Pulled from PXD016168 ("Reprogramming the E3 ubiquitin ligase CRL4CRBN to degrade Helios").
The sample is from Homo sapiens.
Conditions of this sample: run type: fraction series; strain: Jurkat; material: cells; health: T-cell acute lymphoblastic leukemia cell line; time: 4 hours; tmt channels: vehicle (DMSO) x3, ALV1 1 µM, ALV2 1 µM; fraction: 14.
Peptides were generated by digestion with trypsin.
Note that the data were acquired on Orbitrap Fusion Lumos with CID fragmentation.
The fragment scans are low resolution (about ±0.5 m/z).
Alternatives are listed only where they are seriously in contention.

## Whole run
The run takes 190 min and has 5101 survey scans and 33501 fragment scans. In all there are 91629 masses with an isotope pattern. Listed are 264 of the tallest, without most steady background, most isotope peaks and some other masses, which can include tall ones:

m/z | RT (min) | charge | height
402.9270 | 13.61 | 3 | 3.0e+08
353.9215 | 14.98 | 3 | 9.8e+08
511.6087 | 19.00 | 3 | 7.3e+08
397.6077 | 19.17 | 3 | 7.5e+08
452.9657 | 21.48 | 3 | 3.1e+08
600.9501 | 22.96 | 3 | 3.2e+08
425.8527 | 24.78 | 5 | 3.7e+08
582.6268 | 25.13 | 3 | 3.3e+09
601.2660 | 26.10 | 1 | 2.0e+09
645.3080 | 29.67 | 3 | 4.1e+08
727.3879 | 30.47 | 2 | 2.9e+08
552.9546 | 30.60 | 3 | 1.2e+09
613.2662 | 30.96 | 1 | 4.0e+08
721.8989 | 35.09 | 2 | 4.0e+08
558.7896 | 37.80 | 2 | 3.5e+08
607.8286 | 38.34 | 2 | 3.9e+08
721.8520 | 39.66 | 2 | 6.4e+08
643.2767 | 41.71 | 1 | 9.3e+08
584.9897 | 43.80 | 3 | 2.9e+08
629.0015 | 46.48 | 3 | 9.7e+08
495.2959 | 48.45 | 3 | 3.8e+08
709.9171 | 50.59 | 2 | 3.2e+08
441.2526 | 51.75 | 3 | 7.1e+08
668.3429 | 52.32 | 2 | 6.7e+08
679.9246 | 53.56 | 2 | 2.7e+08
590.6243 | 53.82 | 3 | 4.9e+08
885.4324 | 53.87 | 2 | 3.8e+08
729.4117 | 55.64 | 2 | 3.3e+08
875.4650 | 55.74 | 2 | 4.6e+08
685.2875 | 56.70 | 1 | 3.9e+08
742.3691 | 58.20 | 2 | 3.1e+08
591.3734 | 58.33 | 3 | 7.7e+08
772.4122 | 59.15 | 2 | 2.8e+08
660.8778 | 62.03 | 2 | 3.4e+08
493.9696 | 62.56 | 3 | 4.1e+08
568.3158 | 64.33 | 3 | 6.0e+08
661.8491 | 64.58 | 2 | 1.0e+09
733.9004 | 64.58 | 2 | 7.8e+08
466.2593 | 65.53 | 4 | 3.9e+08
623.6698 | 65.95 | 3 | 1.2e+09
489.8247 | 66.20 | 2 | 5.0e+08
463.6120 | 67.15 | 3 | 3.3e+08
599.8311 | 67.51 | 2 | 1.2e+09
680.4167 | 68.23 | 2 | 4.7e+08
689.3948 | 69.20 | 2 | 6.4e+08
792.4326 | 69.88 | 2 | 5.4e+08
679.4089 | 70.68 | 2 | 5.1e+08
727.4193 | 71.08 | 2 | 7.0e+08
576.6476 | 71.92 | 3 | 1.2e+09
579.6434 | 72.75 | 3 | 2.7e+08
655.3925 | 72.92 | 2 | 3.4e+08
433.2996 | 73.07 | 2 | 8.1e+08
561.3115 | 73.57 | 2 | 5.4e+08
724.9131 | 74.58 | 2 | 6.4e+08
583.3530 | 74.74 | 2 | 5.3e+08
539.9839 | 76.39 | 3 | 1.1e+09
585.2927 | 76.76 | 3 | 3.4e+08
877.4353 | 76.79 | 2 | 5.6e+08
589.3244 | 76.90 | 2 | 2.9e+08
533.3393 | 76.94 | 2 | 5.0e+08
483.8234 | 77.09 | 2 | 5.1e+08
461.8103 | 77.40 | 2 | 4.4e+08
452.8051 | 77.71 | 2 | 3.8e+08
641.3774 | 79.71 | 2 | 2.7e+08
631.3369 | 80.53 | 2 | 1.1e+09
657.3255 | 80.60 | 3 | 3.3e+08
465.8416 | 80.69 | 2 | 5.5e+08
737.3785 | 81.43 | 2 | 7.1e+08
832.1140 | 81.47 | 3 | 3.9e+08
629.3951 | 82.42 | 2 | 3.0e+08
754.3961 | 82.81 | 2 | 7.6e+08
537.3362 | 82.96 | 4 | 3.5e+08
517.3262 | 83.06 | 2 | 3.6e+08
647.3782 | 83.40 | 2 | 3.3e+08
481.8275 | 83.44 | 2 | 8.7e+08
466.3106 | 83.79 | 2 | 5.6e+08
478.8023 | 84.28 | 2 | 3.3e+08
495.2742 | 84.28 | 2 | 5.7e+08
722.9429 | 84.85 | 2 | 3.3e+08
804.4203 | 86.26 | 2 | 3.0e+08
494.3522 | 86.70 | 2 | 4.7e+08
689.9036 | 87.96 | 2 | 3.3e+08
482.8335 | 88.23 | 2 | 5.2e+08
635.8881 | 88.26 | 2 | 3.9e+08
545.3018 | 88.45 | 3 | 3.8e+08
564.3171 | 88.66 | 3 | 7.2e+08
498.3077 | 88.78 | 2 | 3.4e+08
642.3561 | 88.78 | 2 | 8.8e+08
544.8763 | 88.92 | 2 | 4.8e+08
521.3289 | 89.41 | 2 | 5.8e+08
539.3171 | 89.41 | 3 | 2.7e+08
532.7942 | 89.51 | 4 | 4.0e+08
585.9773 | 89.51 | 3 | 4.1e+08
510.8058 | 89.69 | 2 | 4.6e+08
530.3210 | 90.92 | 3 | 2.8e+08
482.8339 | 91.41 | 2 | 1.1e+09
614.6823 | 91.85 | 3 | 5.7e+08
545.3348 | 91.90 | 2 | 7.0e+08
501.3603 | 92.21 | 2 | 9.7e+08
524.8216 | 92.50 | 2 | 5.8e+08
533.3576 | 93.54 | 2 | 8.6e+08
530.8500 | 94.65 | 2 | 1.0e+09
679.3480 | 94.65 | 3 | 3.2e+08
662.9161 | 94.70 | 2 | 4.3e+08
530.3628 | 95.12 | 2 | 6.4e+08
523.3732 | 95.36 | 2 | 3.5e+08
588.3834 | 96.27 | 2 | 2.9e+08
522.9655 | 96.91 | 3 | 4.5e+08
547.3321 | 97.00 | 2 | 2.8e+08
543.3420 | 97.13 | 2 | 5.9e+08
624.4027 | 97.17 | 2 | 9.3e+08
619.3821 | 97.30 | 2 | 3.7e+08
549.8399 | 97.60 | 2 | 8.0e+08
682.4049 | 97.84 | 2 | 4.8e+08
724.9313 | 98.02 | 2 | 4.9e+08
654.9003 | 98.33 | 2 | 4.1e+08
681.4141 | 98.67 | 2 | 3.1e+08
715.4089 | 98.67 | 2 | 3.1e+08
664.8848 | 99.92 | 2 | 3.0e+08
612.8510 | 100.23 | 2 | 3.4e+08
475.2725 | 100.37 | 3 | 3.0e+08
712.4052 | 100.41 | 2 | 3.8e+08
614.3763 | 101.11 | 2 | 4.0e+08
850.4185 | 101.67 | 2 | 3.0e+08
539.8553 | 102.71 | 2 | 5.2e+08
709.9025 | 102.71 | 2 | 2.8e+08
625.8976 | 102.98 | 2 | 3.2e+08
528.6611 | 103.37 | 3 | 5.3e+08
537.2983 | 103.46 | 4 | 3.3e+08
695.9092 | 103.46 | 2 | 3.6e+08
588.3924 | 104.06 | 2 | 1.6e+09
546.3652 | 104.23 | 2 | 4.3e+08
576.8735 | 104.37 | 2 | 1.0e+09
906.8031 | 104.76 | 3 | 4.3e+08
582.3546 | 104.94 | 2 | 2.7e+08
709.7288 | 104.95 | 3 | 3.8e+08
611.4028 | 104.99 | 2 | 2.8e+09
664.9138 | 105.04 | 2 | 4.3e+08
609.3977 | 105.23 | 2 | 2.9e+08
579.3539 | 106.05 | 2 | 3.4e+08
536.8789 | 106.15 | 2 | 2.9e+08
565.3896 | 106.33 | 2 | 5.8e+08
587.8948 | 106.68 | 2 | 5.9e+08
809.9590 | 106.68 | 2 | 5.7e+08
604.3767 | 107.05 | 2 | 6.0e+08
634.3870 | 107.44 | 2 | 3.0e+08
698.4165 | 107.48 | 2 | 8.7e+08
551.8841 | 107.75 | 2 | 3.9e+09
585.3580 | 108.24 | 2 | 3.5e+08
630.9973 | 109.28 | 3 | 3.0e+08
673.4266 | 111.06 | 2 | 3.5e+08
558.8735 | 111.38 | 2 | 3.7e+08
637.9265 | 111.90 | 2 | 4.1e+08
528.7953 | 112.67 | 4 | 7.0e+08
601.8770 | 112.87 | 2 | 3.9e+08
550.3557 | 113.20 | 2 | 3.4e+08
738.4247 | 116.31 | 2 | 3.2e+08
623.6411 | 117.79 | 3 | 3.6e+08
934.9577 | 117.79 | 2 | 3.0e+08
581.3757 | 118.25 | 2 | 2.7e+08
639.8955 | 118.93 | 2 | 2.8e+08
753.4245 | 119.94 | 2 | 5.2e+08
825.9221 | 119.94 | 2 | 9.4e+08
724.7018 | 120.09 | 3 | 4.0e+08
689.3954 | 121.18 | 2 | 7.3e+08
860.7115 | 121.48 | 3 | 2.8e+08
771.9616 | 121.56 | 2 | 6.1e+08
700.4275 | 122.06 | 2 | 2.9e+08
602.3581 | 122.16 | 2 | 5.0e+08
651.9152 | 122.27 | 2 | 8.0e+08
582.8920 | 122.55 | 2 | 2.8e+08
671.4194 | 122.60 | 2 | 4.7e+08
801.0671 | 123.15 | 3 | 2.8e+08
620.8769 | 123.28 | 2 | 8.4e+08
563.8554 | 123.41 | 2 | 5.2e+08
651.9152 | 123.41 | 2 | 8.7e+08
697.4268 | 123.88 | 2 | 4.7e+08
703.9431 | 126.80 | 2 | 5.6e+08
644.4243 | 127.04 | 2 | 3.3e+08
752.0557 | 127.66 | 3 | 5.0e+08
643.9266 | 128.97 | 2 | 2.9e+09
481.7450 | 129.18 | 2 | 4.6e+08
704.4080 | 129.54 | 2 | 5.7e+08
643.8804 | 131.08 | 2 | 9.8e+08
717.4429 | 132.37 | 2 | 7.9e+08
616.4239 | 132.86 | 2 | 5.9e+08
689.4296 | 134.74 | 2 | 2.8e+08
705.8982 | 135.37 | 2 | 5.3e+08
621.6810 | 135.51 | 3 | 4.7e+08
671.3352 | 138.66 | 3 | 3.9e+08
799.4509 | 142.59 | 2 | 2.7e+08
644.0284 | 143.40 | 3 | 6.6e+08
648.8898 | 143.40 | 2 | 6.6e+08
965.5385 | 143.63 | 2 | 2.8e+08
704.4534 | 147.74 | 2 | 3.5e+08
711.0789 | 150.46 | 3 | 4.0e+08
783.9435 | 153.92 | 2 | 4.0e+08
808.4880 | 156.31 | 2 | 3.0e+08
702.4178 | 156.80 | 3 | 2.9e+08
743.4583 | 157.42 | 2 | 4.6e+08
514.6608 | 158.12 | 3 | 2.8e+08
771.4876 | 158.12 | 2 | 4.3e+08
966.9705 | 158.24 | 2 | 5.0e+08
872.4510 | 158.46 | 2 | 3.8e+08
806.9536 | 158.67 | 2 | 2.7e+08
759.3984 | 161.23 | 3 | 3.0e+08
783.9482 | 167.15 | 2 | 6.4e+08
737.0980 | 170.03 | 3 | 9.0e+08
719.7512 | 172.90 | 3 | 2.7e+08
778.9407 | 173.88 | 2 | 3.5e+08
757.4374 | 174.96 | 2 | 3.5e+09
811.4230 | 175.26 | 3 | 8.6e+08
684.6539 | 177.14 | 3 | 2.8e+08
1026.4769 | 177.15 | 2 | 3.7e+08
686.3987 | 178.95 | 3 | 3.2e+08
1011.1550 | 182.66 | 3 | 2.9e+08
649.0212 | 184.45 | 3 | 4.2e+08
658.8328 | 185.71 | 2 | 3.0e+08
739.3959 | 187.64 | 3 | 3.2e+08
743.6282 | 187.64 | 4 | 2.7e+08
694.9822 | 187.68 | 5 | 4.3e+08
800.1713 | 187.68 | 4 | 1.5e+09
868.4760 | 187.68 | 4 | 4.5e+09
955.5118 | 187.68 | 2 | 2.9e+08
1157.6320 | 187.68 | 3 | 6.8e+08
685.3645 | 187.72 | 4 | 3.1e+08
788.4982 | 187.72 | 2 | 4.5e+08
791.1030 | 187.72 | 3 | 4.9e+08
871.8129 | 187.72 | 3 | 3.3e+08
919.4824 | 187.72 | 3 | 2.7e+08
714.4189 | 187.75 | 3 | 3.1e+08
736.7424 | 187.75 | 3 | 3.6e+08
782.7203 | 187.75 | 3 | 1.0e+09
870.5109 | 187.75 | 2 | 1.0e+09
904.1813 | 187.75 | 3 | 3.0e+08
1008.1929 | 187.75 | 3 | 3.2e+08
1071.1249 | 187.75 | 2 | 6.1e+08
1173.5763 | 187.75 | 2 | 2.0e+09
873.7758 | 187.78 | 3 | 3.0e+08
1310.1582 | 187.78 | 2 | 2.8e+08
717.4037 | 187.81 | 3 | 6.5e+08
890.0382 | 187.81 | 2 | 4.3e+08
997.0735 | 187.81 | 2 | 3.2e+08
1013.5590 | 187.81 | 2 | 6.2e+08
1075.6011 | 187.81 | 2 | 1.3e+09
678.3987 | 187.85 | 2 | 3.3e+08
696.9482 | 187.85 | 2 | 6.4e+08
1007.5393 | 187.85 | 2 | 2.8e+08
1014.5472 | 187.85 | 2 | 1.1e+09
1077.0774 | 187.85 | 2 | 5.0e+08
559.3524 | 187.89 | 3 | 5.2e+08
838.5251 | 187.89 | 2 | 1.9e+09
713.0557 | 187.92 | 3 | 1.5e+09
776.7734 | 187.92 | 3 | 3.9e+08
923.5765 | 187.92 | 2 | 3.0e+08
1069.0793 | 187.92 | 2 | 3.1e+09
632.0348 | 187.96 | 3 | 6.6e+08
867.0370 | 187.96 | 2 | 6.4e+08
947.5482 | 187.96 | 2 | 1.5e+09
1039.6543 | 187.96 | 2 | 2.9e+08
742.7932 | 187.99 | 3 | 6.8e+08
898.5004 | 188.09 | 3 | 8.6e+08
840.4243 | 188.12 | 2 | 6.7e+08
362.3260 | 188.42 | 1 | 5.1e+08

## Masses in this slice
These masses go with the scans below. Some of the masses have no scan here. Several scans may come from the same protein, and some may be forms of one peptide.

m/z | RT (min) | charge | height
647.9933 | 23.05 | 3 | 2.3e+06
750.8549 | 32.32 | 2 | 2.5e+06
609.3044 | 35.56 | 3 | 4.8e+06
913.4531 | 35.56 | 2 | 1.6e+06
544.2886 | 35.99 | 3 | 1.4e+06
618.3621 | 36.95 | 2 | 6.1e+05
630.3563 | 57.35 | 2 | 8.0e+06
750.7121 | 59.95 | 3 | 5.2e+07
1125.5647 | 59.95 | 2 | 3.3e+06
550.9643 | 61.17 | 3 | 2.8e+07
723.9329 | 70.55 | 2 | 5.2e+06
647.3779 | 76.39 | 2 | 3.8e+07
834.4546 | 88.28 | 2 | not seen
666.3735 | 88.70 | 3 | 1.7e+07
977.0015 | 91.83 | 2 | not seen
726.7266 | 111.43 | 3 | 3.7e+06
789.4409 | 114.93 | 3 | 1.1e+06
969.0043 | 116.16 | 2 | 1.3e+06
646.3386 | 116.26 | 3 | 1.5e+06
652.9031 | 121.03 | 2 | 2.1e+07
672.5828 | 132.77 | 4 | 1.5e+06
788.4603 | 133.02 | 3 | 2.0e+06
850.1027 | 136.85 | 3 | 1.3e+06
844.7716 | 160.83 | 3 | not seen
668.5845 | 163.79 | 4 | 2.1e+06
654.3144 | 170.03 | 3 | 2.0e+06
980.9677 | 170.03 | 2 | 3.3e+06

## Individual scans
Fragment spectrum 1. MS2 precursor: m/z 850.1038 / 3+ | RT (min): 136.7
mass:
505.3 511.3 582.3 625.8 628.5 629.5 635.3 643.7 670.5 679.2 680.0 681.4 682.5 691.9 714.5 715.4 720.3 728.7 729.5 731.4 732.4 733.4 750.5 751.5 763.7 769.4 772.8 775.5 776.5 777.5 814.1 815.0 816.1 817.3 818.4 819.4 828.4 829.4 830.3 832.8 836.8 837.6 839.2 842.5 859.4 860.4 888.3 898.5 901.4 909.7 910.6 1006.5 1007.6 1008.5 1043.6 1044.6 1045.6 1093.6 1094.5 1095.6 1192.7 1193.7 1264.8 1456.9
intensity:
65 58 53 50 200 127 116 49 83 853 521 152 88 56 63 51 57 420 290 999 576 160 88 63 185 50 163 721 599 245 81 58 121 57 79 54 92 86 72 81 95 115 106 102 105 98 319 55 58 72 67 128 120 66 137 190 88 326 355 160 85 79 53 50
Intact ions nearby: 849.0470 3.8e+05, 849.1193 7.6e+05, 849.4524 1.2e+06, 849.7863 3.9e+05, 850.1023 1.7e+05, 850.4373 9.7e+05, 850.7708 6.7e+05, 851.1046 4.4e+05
Annotation: y4 (505.3); y6 (731.4); y7 (859.4); y8 (1006.5); y9 (1093.6); y10 (1192.7); y15(2+) (839.2); b4 (628.5); b5 (775.5); b10(2+) (643.7); b11(2+) (679.2); b12(2+) (728.7); b15(2+) (909.7); y7-17 (842.5); y6 iso1 (732.4); y10 iso1 (1193.7)
Peptide matches:
- (tmt)-VSLVM(ox)PPSTQAVSFQPETDNR 0.90
Source protein: Codanin-1 (CDAN1, Q8IWY9)

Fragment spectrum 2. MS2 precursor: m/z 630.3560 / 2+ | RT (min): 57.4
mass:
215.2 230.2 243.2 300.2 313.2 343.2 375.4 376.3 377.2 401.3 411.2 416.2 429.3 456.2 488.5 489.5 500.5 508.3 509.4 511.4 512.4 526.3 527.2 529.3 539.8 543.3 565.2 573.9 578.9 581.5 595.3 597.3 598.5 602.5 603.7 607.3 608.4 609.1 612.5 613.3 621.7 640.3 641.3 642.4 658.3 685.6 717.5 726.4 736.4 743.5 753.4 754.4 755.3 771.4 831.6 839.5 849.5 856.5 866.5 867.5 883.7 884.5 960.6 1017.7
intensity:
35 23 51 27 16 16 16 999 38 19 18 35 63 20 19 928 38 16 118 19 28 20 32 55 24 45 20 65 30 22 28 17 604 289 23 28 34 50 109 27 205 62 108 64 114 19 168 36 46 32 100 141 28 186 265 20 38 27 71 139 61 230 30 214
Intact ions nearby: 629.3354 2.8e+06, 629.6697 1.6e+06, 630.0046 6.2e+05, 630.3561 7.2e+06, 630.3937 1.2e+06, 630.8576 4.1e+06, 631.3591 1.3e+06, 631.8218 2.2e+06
Annotation: y1 (376.3); y2 (489.5); y3 (602.5); y4 (717.5); y5 (831.6); y6 (960.6); y7 (1017.7); y7(2+) (509.4); y8(2+) (573.9); b2 (243.2); b3 (300.2); b4 (429.3); b5 (543.3); b6 (658.3); b7 (771.4); b8 (884.5); b5-17 (526.3); b6-18 (640.3); b6-17 (641.3); b7-18 (753.4); b7-17 (754.4); b8-18 (866.5); b8-17 (867.5); a2 (215.2); a8 (856.5); precursor-18(2+) (621.7); y1 iso1 (377.2); y3 iso1 (603.7); b7-17 iso1 (755.3)
Peptide matches:
- LEGENDLLK(tmt) 0.99
Source protein: Calcium-binding and coiled-coil domain-containing protein 2 (CALCOCO2, Q13137)

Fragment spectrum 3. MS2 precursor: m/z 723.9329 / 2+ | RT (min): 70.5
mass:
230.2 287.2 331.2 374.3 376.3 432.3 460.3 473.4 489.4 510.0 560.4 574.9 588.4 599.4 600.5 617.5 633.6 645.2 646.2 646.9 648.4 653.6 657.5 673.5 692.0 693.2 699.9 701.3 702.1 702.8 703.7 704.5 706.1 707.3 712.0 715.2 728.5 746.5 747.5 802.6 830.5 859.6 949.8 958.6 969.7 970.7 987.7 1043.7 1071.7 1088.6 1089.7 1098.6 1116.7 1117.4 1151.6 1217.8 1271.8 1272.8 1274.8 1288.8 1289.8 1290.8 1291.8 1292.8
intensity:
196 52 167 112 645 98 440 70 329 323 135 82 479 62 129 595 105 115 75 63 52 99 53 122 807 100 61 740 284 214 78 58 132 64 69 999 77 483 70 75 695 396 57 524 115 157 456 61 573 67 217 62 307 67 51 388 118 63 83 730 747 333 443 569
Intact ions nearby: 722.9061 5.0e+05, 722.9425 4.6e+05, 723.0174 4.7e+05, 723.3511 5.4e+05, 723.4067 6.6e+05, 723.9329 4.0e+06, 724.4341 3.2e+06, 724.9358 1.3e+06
Annotation: y1 (376.3); y2 (489.4); y3 (617.5); y4 (746.5); y5 (859.6); y6 (987.7); y7 (1116.7); b1 (331.2); b2 (460.3); b3 (588.4); b5 (830.5); b6 (958.6); b7 (1071.7); y3-18 (599.4); y3-17 (600.5); y4-18 (728.5); y6-18 (969.7); y6-17 (970.7); y7-18 (1098.6); a2 (432.3); a3 (560.4); a4 (673.5); a5 (802.6); a7 (1043.7); precursor-18(2+) (715.2); y4 iso1 (747.5)
Peptide matches:
- (tmt)-TEQLEQLK(tmt) 0.99
Source protein: Calcium-binding and coiled-coil domain-containing protein 2 (CALCOCO2, Q13137)

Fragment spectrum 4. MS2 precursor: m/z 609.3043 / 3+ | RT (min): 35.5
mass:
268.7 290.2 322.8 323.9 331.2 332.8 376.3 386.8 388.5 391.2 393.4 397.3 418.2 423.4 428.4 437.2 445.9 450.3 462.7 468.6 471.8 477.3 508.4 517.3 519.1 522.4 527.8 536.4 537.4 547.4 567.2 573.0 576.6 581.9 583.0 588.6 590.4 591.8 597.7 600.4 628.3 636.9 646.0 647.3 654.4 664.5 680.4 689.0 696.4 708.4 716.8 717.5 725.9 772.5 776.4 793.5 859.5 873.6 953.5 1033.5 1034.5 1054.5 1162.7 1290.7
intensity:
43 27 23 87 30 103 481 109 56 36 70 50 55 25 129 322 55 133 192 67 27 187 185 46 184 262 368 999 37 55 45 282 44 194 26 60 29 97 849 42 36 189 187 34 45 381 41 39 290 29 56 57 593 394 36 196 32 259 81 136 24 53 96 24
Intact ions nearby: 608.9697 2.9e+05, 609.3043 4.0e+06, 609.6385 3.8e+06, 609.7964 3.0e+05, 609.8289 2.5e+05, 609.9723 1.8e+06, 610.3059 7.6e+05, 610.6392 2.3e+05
Annotation: y1 (376.3); y2 (536.4); y2(2+) (268.7); y3 (664.5); y3(2+) (332.8); y4 (793.5); y4(2+) (397.3); y5 (953.5); y5(2+) (477.3); y6 (1054.5); y6(2+) (527.8); y7(2+) (591.8); y9(2+) (689.0); b1 (393.4); b2 (450.3); b3 (547.4); b5 (772.5); b5(2+) (386.8); b6 (873.6); b6(2+) (437.2); b7 (1033.5); b7(2+) (517.3); b8 (1162.7); b8(2+) (581.9); b9 (1290.7); b9(2+) (646.0); b10(2+) (725.9); y3-17 (647.3); y4-17 (776.4); y10-18(2+) (708.4); b6-18(2+) (428.4); b7-18(2+) (508.4); b8-18(2+) (573.0); b9-18(2+) (636.9); b10-18(2+) (716.8); y2 iso1 (537.4); b7 iso1 (1034.5)
Peptide matches:
- (tmt)-YGPPQTC(cam)EQC(cam)K(tmt) 0.99
Source protein: Protein FAM76B (FAM76B, Q5HYJ3)

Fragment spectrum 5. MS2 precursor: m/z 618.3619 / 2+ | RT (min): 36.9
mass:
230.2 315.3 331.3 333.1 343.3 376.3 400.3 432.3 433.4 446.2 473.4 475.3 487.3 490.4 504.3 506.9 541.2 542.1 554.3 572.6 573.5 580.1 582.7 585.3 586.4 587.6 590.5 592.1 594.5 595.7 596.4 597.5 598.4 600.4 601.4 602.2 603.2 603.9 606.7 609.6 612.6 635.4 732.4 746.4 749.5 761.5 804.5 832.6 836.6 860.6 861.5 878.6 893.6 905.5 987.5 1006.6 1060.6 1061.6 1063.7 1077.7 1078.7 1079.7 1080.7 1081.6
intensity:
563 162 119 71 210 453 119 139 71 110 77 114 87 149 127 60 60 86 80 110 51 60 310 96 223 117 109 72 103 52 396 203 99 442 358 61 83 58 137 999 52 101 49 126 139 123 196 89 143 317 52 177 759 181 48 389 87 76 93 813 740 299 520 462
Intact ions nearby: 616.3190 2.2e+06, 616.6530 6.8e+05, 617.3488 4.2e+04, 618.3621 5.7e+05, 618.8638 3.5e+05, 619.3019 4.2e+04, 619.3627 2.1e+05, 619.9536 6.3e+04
Annotation: y1 (376.3); y2 (475.3); y3 (635.4); y4 (749.5); y5 (836.6); y6 (893.6); b1 (343.3); b2 (400.3); b3 (487.3); b5 (761.5); b6 (860.6); y4-17 (732.4); a1 (315.3); precursor-18(2+) (609.6); b6 iso1 (861.5)
Peptide matches:
- (tmt)-IGSNC(cam)VK(tmt) 0.99
Source protein: Codanin-1 (CDAN1, Q8IWY9)

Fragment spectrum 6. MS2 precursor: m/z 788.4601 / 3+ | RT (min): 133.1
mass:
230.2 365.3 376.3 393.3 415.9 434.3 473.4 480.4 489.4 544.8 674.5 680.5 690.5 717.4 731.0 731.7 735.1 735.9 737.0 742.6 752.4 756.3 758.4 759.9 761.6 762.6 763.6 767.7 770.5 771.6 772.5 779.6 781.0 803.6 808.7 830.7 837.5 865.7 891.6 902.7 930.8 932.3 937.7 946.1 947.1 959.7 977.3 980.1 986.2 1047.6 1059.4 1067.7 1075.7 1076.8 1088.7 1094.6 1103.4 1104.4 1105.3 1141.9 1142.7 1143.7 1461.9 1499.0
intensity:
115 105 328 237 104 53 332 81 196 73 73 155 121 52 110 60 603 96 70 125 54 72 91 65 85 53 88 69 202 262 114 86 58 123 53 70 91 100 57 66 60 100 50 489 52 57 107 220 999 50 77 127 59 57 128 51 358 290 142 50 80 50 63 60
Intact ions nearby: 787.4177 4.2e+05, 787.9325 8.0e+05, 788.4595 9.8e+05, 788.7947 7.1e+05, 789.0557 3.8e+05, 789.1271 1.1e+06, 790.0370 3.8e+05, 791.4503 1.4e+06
Annotation: y1 (376.3); y2 (473.4); y3 (830.7); y3(2+) (415.9); y4 (959.7); y4(2+) (480.4); y5 (1088.7); y7(2+) (674.5); y8 (1461.9); y8(2+) (731.7); y9(2+) (781.0); y10(2+) (837.5); y13(2+) (986.2); b1 (393.3); b4 (690.5); b5 (803.6); b6 (902.7); b11(2+) (767.7); b12(2+) (946.1); y13-18(2+) (977.3); a1 (365.3)
Peptide matches:
- (tmt)-YPSIIVNC(cam)VEEK(tmt)PK(tmt) 0.99
Source protein: 5'-3' exoribonuclease 2 (XRN2, Q9H0D6)

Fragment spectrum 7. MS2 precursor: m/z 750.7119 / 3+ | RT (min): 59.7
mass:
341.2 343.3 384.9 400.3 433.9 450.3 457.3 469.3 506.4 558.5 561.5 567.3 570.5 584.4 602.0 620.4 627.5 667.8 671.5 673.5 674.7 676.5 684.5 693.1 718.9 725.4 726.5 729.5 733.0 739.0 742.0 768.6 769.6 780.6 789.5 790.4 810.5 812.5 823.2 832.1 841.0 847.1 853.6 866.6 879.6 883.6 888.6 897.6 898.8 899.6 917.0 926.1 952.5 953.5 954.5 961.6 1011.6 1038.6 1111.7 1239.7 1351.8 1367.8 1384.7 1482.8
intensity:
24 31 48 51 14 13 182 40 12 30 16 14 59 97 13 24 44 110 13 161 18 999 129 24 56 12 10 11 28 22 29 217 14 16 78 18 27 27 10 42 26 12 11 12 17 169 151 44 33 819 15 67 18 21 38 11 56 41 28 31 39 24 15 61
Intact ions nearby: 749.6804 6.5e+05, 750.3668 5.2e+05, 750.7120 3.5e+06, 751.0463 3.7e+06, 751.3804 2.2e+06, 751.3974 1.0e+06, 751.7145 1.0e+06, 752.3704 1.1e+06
Annotation: y4 (400.3); y5 (457.3); y7 (671.5); y8 (768.6); y8(2+) (384.9); y9 (883.6); y10 (1011.6); y13 (1351.8); y13(2+) (676.5); y15(2+) (789.5); b3 (558.5); b4 (673.5); b6 (899.6); b8 (1111.7); b9 (1239.7); b9(2+) (620.4); b10 (1367.8); b10(2+) (684.5); b11 (1482.8); b11(2+) (742.0); b13(2+) (841.0); b14(2+) (897.6); b15(2+) (926.1); b18(2+) (1038.6); b13-18(2+) (832.1); b14-18(2+) (888.6); y13-18(2+) or y13-17(2+) (667.8); b4 iso1 (674.7); y8 iso1 (769.6)
Peptide matches:
- (tmt)-LSQDPEPDQQDPTLGGPAR 0.99
Source protein: Signaling threshold-regulating transmembrane adapter 1 (SIT1, Q9Y3P8)

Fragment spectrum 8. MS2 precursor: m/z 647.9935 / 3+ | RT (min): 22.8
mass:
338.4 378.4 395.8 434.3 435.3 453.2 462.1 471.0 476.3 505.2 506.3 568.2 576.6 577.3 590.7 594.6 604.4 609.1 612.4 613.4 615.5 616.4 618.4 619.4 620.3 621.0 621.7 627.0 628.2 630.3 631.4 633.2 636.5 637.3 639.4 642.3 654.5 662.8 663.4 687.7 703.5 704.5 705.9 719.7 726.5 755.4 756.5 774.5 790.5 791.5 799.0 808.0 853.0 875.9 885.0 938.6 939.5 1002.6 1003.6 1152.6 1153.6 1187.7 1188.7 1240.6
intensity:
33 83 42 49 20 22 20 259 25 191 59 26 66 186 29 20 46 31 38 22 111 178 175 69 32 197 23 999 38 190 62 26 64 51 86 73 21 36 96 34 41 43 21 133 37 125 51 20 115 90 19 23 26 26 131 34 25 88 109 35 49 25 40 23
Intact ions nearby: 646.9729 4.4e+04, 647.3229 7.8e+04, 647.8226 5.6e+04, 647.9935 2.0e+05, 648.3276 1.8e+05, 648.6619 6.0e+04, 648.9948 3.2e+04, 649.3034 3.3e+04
Annotation: y4 (434.3); y5 (505.2); y6 (618.4); y7 (755.4); y7(2+) (378.4); y9(2+) (471.0); y11 (1152.6); b2 (476.3); b3 (604.4); b4 (703.5); b5 (790.5); b7 (1002.6); b9 (1187.7); b10(2+) (662.8); b11(2+) (719.7); y4 iso1 (435.3); y5 iso1 (506.3); y6 iso1 (619.4); y7 iso1 (756.5)
Peptide matches:
- (tmt)-VM(ox)QVSPDGQHLASGDR 0.99
Source protein: WD repeat-containing protein 62 (WDR62, O43379)

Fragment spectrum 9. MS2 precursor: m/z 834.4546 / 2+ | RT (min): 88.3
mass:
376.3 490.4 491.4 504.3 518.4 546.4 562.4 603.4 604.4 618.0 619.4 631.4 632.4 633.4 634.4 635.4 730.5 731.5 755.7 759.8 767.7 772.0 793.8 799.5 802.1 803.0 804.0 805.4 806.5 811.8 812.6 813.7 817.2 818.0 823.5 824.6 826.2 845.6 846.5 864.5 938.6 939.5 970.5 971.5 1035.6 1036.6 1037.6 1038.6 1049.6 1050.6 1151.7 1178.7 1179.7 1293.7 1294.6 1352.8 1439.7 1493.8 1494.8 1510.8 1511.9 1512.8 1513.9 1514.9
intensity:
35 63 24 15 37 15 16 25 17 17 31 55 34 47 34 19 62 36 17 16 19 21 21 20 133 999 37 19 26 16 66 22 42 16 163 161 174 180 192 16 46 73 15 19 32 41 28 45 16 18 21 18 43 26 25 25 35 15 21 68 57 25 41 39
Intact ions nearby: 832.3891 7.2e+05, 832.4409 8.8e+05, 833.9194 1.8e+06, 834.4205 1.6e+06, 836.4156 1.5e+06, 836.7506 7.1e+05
Annotation: y3 (619.4); y5 (823.5); y6 (938.6); b3 (518.4); b4 (631.4); b5 (730.5); b6 (845.6); b8 (1049.6); y5-17 (806.5); a4 (603.4); precursor-17(2+) (826.2); b5 iso1 (731.5)
Peptide matches:
- (tmt)-SSNLVDGFENK(tmt) 0.99
Source protein: Protein FAM200C (FAM200C, Q8IZ13)

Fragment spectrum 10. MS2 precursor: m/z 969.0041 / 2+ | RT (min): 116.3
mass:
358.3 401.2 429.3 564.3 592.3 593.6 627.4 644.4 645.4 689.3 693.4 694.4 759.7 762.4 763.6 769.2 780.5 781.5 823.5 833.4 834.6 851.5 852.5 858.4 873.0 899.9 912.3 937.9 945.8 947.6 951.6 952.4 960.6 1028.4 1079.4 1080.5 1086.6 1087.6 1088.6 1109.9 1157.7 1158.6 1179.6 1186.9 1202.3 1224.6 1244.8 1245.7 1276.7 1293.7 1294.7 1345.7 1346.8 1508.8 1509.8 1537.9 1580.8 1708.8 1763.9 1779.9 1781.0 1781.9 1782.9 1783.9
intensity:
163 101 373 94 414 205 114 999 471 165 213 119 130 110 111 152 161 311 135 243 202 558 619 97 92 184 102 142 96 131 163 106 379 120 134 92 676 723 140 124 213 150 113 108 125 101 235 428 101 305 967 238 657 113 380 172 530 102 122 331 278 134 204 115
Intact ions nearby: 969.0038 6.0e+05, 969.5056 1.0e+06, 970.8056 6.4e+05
Annotation: y5 (644.4); y7 (858.4); y9 (1086.6); y10 (1157.7); y11 (1244.8); y12 (1345.7); y13 (1508.8); b1 (358.3); b2 (429.3); b3 (592.3); b4 (693.4); b5 (780.5); b6 (851.5); b8 (1079.4); b10 (1293.7); y5-17 (627.4); y14-18(2+) (781.5); b5-18 (762.4); b6-18 (833.4); b10-17 (1276.7); a3 (564.3); a6 (823.5); y3 or a2 (401.2); y5 iso1 (645.4); b4 iso1 (694.4); b8 iso1 (1080.5); y10 iso1 (1158.6)
Peptide matches:
- (tmt)-QAYTSAPMVDNELLR 0.99
Source protein: Zinc finger CCCH domain-containing protein 13 (ZC3H13, Q5T200)

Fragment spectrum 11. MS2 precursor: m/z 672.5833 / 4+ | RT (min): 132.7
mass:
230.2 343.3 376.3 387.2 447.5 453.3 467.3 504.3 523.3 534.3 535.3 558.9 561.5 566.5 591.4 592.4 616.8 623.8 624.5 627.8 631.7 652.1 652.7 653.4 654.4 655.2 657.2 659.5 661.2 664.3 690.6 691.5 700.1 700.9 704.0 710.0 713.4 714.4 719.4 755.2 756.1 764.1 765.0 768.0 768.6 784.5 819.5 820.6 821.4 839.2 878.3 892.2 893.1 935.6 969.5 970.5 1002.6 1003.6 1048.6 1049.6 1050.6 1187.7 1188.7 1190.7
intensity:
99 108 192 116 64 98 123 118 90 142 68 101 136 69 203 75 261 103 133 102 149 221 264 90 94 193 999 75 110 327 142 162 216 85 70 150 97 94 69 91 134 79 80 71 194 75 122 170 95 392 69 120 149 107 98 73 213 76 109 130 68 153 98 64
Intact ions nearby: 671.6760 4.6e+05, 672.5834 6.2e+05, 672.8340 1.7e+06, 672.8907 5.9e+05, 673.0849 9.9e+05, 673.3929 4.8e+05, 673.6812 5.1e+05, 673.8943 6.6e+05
Annotation: y3 (387.2); y4 (534.3); y7(2+) (453.3); y10(2+) (631.7); y12(2+) (764.1); y13(2+) (820.6); y14(2+) (878.3); y15(3+) (623.8); b3 (591.4); b4 (690.6); b5 (819.5); b7 (1048.6); b13(2+) (892.2); b17(3+) (768.0); y5-18 (653.4); y5-17 (654.4); b18-18(2+) (1190.7); y11(3+) or b6(2+) (467.3); y4 iso1 (535.3); b3 iso1 (592.4)
Peptide matches:
- (tmt)-VVYVENDIQHLQDM(ox)SHFPDR 0.99
Source protein: WD repeat-containing protein 62 (WDR62, O43379)

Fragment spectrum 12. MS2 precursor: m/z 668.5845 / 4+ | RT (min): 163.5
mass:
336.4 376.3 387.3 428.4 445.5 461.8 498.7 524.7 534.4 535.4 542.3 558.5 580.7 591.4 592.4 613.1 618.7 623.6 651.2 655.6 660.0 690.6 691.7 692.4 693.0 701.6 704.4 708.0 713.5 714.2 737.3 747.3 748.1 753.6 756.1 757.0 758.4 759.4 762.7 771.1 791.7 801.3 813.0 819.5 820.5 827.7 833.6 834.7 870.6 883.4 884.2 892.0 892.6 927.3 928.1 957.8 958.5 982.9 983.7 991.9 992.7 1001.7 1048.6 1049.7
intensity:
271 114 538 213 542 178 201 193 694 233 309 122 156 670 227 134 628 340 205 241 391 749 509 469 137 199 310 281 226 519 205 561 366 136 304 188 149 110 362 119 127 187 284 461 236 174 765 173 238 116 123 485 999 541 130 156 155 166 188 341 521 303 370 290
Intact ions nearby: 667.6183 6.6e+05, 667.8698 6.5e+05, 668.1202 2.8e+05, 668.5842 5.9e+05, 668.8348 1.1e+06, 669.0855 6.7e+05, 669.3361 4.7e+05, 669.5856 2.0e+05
Compared with scan 11, the neutral mass is about 16.00 Da lighter. The peaks in common include that scan's b3, b4, b5, b7, b13(2+), y3 and y4. Shifted by that mass, divided by the ion's charge: that scan's b17(3+) to 762.7, y7(2+) to 445.5, y10(2+) to 623.6, y12(2+) to 756.1, y15(3+) to 618.7.
Annotation: y3 (387.3); y4 (534.4); y5(2+) (336.4); y6 (758.4); y7(2+) (445.5); y10(2+) (623.6); y12(2+) (756.1); y13(3+) (542.3); y14(3+) (580.7); y15(2+) (927.3); y15(3+) (618.7); b2 (428.4); b3 (591.4); b4 (690.6); b5 (819.5); b7 (1048.6); b10(2+) (714.2); b13(2+) (892.0); b14(2+) (957.8); b17(3+) (762.7); y4 iso1 (535.4); b3 iso1 (592.4); b5 iso1 (820.5); b7 iso1 (1049.7)
Peptide matches:
- (tmt)-VVYVENDIQHLQDMSHFPDR 0.99
Source protein: WD repeat-containing protein 62 (WDR62, O43379)

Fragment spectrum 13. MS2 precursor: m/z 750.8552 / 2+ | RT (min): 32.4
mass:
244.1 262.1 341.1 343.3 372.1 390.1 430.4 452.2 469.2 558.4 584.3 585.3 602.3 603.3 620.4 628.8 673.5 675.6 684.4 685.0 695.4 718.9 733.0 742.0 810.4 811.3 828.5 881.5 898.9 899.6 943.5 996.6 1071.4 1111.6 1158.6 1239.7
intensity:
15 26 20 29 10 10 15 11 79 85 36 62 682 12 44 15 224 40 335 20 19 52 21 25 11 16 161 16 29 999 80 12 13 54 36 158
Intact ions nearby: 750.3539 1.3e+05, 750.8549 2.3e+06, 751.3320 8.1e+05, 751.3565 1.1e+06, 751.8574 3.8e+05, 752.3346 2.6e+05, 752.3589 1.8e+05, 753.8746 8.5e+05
Against scan 7, this peptide measures about 749.42 Da lighter. Recurring here: scan 7's b3, b4, b6, b8 and b9. Shifted by that mass: that scan's y10 to 262.1 (y2 here), y13 to 602.3 (y5 here).
Annotation: y2 (262.1); y5 (602.3); y7 (828.5); y8 (943.5); y10 (1158.6); b1 (343.3); b2 (430.4); b3 (558.4); b4 (673.5); b6 (899.6); b7 (996.6); b8 (1111.6); b9 (1239.7); y5-18 (584.3); y5-17 (585.3); y7-18 (810.4); precursor-18(2+) (742.0); y5 iso1 (603.3)
Peptide matches:
- (tmt)-LSQDPEPDQQD 0.99
Source protein: Signaling threshold-regulating transmembrane adapter 1 (SIT1, Q9Y3P8)

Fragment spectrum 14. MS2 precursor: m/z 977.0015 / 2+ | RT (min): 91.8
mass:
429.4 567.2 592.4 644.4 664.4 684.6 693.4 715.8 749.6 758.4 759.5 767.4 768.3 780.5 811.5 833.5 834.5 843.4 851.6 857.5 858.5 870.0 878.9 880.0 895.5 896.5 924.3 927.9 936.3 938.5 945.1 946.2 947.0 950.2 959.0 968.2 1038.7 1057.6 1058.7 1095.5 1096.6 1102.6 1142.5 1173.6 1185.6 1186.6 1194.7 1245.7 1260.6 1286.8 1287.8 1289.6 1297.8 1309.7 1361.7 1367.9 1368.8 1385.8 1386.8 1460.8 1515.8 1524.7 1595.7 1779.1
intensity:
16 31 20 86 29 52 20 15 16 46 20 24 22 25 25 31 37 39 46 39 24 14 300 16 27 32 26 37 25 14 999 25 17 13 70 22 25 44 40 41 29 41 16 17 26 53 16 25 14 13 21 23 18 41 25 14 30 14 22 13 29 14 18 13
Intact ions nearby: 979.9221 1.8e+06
Compared with scan 10, this peptide measures about 15.99 Da heavier. Shared peaks include that scan's b3, b4, b5, b6 and y5. Shifted by that mass: that scan's b8 to 1095.5, b10 to 1309.7, y9 to 1102.6, y12 to 1361.7.
Annotation: y5 (644.4); y9 (1102.6); y12 (1361.7); b3 (592.4); b4 (693.4); b5 (780.5); b6 (851.6); b8 (1095.5); b9 (1194.7); b10 (1309.7); b6-18 (833.5); b6-17 (834.5); precursor-18(2+) (968.2); b8 iso1 (1096.6)
Peptide matches:
- (tmt)-QAYTSAPM(ox)VDNELLR 0.90
Source protein: Zinc finger CCCH domain-containing protein 13 (ZC3H13, Q5T200)

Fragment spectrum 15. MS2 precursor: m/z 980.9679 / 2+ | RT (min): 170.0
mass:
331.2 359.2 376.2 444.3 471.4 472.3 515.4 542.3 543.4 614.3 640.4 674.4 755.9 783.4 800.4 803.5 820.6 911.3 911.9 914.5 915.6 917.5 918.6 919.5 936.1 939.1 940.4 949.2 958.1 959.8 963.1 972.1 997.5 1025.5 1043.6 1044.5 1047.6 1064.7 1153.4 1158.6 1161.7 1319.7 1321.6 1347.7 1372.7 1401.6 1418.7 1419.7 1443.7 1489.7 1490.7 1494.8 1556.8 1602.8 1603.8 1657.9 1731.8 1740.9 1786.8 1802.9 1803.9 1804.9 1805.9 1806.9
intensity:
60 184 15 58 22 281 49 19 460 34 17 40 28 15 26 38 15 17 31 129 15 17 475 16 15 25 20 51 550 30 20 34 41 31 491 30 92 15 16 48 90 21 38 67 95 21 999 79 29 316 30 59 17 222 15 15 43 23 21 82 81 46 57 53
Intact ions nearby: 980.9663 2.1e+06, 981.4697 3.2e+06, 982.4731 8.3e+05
Annotation: y4 (614.3); y5 (800.4); y6 (914.5); y7 (1043.6); y8 (1158.6); y9 (1321.6); y10 (1418.7); y11 (1489.7); y12 (1602.8); b1 (359.2); b2 (472.3); b3 (543.4); b4 (640.4); b5 (803.5); b6 (918.6); b7 (1047.6); b8 (1161.7); b9 (1347.7); b10 (1494.8); b11 (1657.9); b12 (1786.8); y7-18 (1025.5); y10-17 (1401.6); a1 (331.2); a2 (444.3); a3 (515.4); a9 (1319.7); precursor-18(2+) (972.1); y6 iso1 (915.6); b6 iso1 (919.5); y7 iso1 (1044.5); y10 iso1 (1419.7); y11 iso1 (1490.7); y12 iso1 (1603.8)
Peptide matches:
- (tmt)-ELAPYDENWFYT(fo)R 0.90
Source protein: Small ribosomal subunit protein eS19 (RPS19, P39019)

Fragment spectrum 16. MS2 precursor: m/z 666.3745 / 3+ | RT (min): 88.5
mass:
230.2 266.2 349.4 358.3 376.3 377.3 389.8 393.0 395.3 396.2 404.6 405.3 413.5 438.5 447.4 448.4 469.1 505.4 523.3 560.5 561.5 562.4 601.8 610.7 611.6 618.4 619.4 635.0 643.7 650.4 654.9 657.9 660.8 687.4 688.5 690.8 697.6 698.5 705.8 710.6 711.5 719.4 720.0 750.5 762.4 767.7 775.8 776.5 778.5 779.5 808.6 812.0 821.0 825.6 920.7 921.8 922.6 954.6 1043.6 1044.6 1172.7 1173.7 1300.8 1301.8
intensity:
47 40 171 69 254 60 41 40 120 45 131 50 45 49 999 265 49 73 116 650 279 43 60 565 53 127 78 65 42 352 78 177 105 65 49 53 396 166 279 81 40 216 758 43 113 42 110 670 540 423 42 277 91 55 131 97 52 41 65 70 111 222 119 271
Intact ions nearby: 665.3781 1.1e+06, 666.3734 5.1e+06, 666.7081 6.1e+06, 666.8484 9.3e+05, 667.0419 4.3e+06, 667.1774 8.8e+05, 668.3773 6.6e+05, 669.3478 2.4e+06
Annotation: y1 (376.3); y2 (447.4); y3 (560.5); y4 (697.6); y4(2+) (349.4); y5 (825.6); y5(2+) (413.5); y9(2+) (610.7); b1 (358.3); b2 (505.4); b3 (618.4); b4 (778.5); b7 (1043.6); b8 (1172.7); b9 (1300.8); b10(2+) (719.4); b11(2+) (775.8); y5-17 (808.6); b10-18(2+) (710.6); a4 (750.5); precursor-18(3+) (660.8); y1 iso1 (377.3); y2 iso1 (448.4); y3 iso1 (561.5); y4 iso1 (698.5)
Peptide matches:
- (tmt)-QFLC(cam)PPAEQHLAK(tmt) 0.99
Source protein: Codanin-1 (CDAN1, Q8IWY9)

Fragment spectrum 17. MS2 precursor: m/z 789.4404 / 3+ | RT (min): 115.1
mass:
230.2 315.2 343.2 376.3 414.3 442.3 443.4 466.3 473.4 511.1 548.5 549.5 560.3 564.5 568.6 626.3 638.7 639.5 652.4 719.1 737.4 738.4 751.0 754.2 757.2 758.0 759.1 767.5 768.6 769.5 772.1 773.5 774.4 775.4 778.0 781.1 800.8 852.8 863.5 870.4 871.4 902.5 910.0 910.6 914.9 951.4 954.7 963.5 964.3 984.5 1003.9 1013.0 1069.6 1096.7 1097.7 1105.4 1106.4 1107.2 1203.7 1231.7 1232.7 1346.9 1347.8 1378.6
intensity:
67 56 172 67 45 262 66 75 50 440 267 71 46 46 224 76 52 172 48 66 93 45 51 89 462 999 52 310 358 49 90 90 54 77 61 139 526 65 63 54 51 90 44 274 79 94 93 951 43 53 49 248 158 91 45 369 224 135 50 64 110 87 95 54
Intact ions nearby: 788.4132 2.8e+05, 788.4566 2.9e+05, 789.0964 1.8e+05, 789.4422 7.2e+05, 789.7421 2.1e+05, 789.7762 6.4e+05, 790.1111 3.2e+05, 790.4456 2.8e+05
Annotation: y1 (376.3); y3 (548.5); y5(2+) (511.1); y6(2+) (568.6); y9(2+) (719.1); y10(2+) (800.8); y13(2+) (963.5); b1 (343.2); b2 (442.3); b4 (652.4); b5 (767.5); b9 (1231.7); b10 (1346.9); b12(2+) (910.0); y7-18 (1232.7); a1 (315.2); a2 (414.3); a6 (902.5); b2 iso1 (443.4); y3 iso1 (549.5)
Peptide matches:
- (tmt)-LVPLDYGEDDK(tmt)N(deam)ATK(tmt) 0.98
Source protein: RNA-binding protein 25 (RBM25, P49756)

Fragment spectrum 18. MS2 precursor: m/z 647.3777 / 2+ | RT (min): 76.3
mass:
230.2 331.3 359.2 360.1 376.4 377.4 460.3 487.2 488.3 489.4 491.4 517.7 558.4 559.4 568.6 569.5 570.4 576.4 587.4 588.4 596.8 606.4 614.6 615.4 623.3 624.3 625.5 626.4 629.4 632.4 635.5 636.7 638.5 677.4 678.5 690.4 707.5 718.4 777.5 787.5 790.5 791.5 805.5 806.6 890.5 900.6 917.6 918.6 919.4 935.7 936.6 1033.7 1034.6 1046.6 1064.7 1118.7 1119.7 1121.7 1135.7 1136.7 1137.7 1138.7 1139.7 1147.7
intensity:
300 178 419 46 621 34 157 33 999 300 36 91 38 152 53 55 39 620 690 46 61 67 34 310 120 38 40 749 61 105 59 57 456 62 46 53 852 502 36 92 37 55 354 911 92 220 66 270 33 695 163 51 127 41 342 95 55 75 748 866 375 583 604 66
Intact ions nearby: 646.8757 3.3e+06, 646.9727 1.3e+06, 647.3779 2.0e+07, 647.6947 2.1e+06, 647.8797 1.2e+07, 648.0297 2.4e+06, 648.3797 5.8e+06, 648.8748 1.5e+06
Annotation: y1 (376.4); y3 (576.4); y4 (707.5); y5 (806.6); y6 (935.7); b1 (359.2); b2 (488.3); b3 (587.4); b4 (718.4); b5 (805.5); b6 (918.6); y3-18 (558.4); y6-18 (917.6); b3-18 (569.5); b5-18 (787.5); b6-18 (900.6); a1 (331.3); a2 (460.3); a3 (559.4); a5 (777.5); a6 (890.5); precursor-18(2+) (638.5); b1 iso1 (360.1); y1 iso1 (377.4); b3 iso1 (588.4); b6 iso1 (919.4); y6 iso1 (936.6)
Peptide matches:
- (tmt)-EEVMSLK(tmt) 0.99
Source protein: Protein FAM76B (FAM76B, Q5HYJ3)

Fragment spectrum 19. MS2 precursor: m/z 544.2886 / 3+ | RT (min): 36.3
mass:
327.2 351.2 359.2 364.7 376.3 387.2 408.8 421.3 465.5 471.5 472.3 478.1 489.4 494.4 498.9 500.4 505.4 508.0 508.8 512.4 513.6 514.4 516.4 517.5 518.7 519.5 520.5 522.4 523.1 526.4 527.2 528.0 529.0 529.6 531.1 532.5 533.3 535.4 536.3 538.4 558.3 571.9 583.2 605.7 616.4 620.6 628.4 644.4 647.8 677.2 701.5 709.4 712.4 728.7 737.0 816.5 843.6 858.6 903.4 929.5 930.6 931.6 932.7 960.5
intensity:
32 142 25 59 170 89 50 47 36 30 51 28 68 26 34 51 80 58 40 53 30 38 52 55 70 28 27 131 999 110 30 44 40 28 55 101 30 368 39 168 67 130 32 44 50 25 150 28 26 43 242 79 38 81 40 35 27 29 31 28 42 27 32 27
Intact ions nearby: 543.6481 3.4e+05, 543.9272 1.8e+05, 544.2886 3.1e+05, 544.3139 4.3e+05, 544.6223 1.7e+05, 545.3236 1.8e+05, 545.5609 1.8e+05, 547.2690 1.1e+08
Annotation: y3 (421.3); y7 (843.6); y8 (930.6); b3 (516.4); b4 (644.4); b5 (701.5); b5(2+) (351.2); b7 (903.4); b8 (960.5); y6 or b12(2+) (728.7); precursor-18(3+) (538.4); y8 iso1 (931.6)
Peptide matches:
- (tmt)-SAQQGSDGLHFVR 0.99
Source protein: WD repeat-containing protein 62 (WDR62, O43379)

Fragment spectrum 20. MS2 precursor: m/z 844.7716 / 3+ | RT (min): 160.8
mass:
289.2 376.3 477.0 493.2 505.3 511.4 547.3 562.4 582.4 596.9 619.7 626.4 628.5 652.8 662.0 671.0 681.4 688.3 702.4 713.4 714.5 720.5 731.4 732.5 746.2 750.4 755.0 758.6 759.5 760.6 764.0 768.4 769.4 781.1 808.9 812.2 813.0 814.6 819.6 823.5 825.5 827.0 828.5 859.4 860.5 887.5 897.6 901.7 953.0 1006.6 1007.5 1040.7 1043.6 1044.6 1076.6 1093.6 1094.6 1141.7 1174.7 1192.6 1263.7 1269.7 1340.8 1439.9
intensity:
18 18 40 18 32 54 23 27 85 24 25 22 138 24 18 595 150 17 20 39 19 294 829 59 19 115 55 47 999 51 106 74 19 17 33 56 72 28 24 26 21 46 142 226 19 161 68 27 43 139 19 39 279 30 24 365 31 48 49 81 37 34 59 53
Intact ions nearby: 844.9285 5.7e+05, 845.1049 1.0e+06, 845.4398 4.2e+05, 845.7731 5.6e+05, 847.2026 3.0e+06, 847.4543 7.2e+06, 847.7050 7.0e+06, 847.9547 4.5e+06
Against scan 1, the neutral mass is about 16.00 Da lighter. Recurring here: that scan's b4, y4, y6, y7, y8, y9 and y10. Shifted by that mass, divided by the ion's charge: scan 1's b5 to 759.5, b11(2+) to 671.0, b12(2+) to 720.5, b15(2+) to 901.7.
Annotation: y2 (289.2); y4 (505.3); y6 (731.4); y7 (859.4); y8 (1006.6); y9 (1093.6); y9(2+) (547.3); y10 (1192.6); y10(2+) (596.9); y11 (1263.7); y16(2+) (887.5); y17(2+) (953.0); b4 (628.5); b5 (759.5); b8 (1040.7); b9 (1141.7); b10 (1269.7); b11 (1340.8); b11(2+) (671.0); b12 (1439.9); b12(2+) (720.5); b13(2+) (764.0); b15(2+) (901.7); y6-18 (713.4); y9-17 (1076.6); y10-18 (1174.7); b3-18 (511.4); b10-18(2+) (626.4); b13-18(2+) (755.0); b14-18(2+) or a6 (828.5); y6-18 iso1 (714.5); y6 iso1 (732.5); b5 iso1 (760.6); y7 iso1 (860.5); y8 iso1 (1007.5); y9 iso1 (1094.6)
Peptide matches:
- (tmt)-VSLVMPPSTQAVSFQPETDNR 0.99
Source protein: Codanin-1 (CDAN1, Q8IWY9)

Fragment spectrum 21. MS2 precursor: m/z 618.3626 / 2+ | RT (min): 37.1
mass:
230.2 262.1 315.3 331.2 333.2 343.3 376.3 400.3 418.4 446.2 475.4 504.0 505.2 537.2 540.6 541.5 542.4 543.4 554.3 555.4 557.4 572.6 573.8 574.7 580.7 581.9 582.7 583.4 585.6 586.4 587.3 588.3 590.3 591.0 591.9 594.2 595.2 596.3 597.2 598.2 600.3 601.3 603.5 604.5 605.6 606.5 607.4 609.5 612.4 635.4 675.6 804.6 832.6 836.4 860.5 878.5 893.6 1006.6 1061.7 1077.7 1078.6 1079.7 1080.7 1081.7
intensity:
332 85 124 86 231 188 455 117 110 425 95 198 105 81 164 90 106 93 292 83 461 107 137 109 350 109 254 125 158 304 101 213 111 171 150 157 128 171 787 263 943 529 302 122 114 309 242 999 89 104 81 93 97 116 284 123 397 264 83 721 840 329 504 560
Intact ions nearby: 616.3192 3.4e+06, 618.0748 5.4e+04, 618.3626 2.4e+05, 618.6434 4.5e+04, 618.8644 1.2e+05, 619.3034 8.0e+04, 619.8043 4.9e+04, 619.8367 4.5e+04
The same precursor as scan 5 and at about the same time. The peaks in common include that scan's b1, b2, b6, y1, y2, y3, y5 and y6.
Annotation: y1 (376.3); y2 (475.4); y3 (635.4); y5 (836.4); y6 (893.6); b1 (343.3); b2 (400.3); b6 (860.5); b4-18 (583.4); a1 (315.3); precursor-18(2+) (609.5)
Peptide matches:
- (tmt)-IGSNC(cam)VK(tmt) 0.99
Source protein: Codanin-1 (CDAN1, Q8IWY9)

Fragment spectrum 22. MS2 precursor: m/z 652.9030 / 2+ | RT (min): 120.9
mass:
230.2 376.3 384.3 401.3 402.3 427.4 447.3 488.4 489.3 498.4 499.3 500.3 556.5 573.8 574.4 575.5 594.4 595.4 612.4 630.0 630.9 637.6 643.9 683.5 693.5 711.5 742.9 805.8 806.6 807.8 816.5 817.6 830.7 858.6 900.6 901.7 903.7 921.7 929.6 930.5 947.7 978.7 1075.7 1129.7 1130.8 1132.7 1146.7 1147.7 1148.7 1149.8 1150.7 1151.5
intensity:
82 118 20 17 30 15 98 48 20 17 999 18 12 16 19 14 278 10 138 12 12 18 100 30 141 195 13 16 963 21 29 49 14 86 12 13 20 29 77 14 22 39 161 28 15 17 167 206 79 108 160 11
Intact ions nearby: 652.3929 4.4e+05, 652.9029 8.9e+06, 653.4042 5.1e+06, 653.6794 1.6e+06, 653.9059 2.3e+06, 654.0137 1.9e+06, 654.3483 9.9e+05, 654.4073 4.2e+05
Annotation: y1 (376.3); y2 (447.3); y3 (594.4); y4 (693.5); y5 (806.6); y6 (921.7); y7 (978.7); b3 (499.3); b4 (612.4); b5 (711.5); b6 (858.6); b7 (929.6); y6-18 (903.7); a5 (683.5); precursor-18(2+) (643.9); b3 iso1 (500.3); y3 iso1 (595.4); y5 iso1 (807.8); b7 iso1 (930.5)
Peptide matches:
- (tmt)-PGDLVFAK(tmt) 0.99
Source protein: Hepatoma-derived growth factor-related protein 2 (HDGFL2, Q7Z4V5)

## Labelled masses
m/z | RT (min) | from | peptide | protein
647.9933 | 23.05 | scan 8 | (tmt)-VM(ox)QVSPDGQHLASGDR | WDR62
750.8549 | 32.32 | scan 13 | (tmt)-LSQDPEPDQQD | SIT1
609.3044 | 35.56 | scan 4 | (tmt)-YGPPQTC(cam)EQC(cam)K(tmt) | FAM76B
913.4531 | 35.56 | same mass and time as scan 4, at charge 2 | (tmt)-YGPPQTC(cam)EQC(cam)K(tmt) | FAM76B
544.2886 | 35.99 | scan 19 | (tmt)-SAQQGSDGLHFVR | WDR62
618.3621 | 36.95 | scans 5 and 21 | (tmt)-IGSNC(cam)VK(tmt) | CDAN1
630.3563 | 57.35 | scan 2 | LEGENDLLK(tmt) | CALCOCO2
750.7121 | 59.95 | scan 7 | (tmt)-LSQDPEPDQQDPTLGGPAR | SIT1
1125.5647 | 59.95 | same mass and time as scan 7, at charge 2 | (tmt)-LSQDPEPDQQDPTLGGPAR | SIT1
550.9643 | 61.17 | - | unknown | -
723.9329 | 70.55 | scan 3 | (tmt)-TEQLEQLK(tmt) | CALCOCO2
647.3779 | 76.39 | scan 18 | (tmt)-EEVMSLK(tmt) | FAM76B
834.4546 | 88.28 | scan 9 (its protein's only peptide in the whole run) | (tmt)-SSNLVDGFENK(tmt) | FAM200C (rests on one peptide)
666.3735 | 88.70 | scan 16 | (tmt)-QFLC(cam)PPAEQHLAK(tmt) | CDAN1
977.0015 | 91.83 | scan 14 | (tmt)-QAYTSAPM(ox)VDNELLR | ZC3H13
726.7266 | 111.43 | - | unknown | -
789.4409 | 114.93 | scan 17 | (tmt)-LVPLDYGEDDK(tmt)N(deam)ATK(tmt) | RBM25
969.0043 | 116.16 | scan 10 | (tmt)-QAYTSAPMVDNELLR | ZC3H13
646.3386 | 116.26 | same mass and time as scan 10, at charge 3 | (tmt)-QAYTSAPMVDNELLR | ZC3H13
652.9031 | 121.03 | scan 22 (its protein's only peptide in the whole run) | (tmt)-PGDLVFAK(tmt) | HDGFL2 (rests on one peptide)
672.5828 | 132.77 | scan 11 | (tmt)-VVYVENDIQHLQDM(ox)SHFPDR | WDR62
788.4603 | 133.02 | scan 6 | (tmt)-YPSIIVNC(cam)VEEK(tmt)PK(tmt) | XRN2
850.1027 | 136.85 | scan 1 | (tmt)-VSLVM(ox)PPSTQAVSFQPETDNR | CDAN1
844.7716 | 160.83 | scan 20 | (tmt)-VSLVMPPSTQAVSFQPETDNR | CDAN1
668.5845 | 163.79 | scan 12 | (tmt)-VVYVENDIQHLQDMSHFPDR | WDR62
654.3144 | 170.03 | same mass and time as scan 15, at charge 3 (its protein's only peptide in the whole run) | (tmt)-ELAPYDENWFYT(fo)R | RPS19 (rests on one peptide)
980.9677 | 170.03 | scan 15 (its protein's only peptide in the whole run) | (tmt)-ELAPYDENWFYT(fo)R | RPS19 (rests on one peptide)

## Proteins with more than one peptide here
- Scans 1, 5, 16, 20 and 21: 3 peptides of Codanin-1 (CDAN1, Q8IWY9). These scans cover residues 420-440, 873-879 and 1068-1080 of its 1227 residues.
- Scans 2 and 3: 2 peptides of Calcium-binding and coiled-coil domain-containing protein 2 (CALCOCO2, Q13137). These scans cover residues 255-262 and 331-339 of its 446 residues.
- Scans 4 and 18: 2 peptides of Protein FAM76B (FAM76B, Q5HYJ3). These scans cover residues 97-107 and 254-260 of its 339 residues.
- Scans 7 and 13: 2 peptides of Signaling threshold-regulating transmembrane adapter 1 (SIT1, Q9Y3P8). These scans cover residues 101-119 of its 196 residues.
- Scans 8, 11, 12 and 19: 3 peptides of WD repeat-containing protein 62 (WDR62, O43379). These scans cover residues 462-481, 497-512 and 609-621 of its 1518 residues.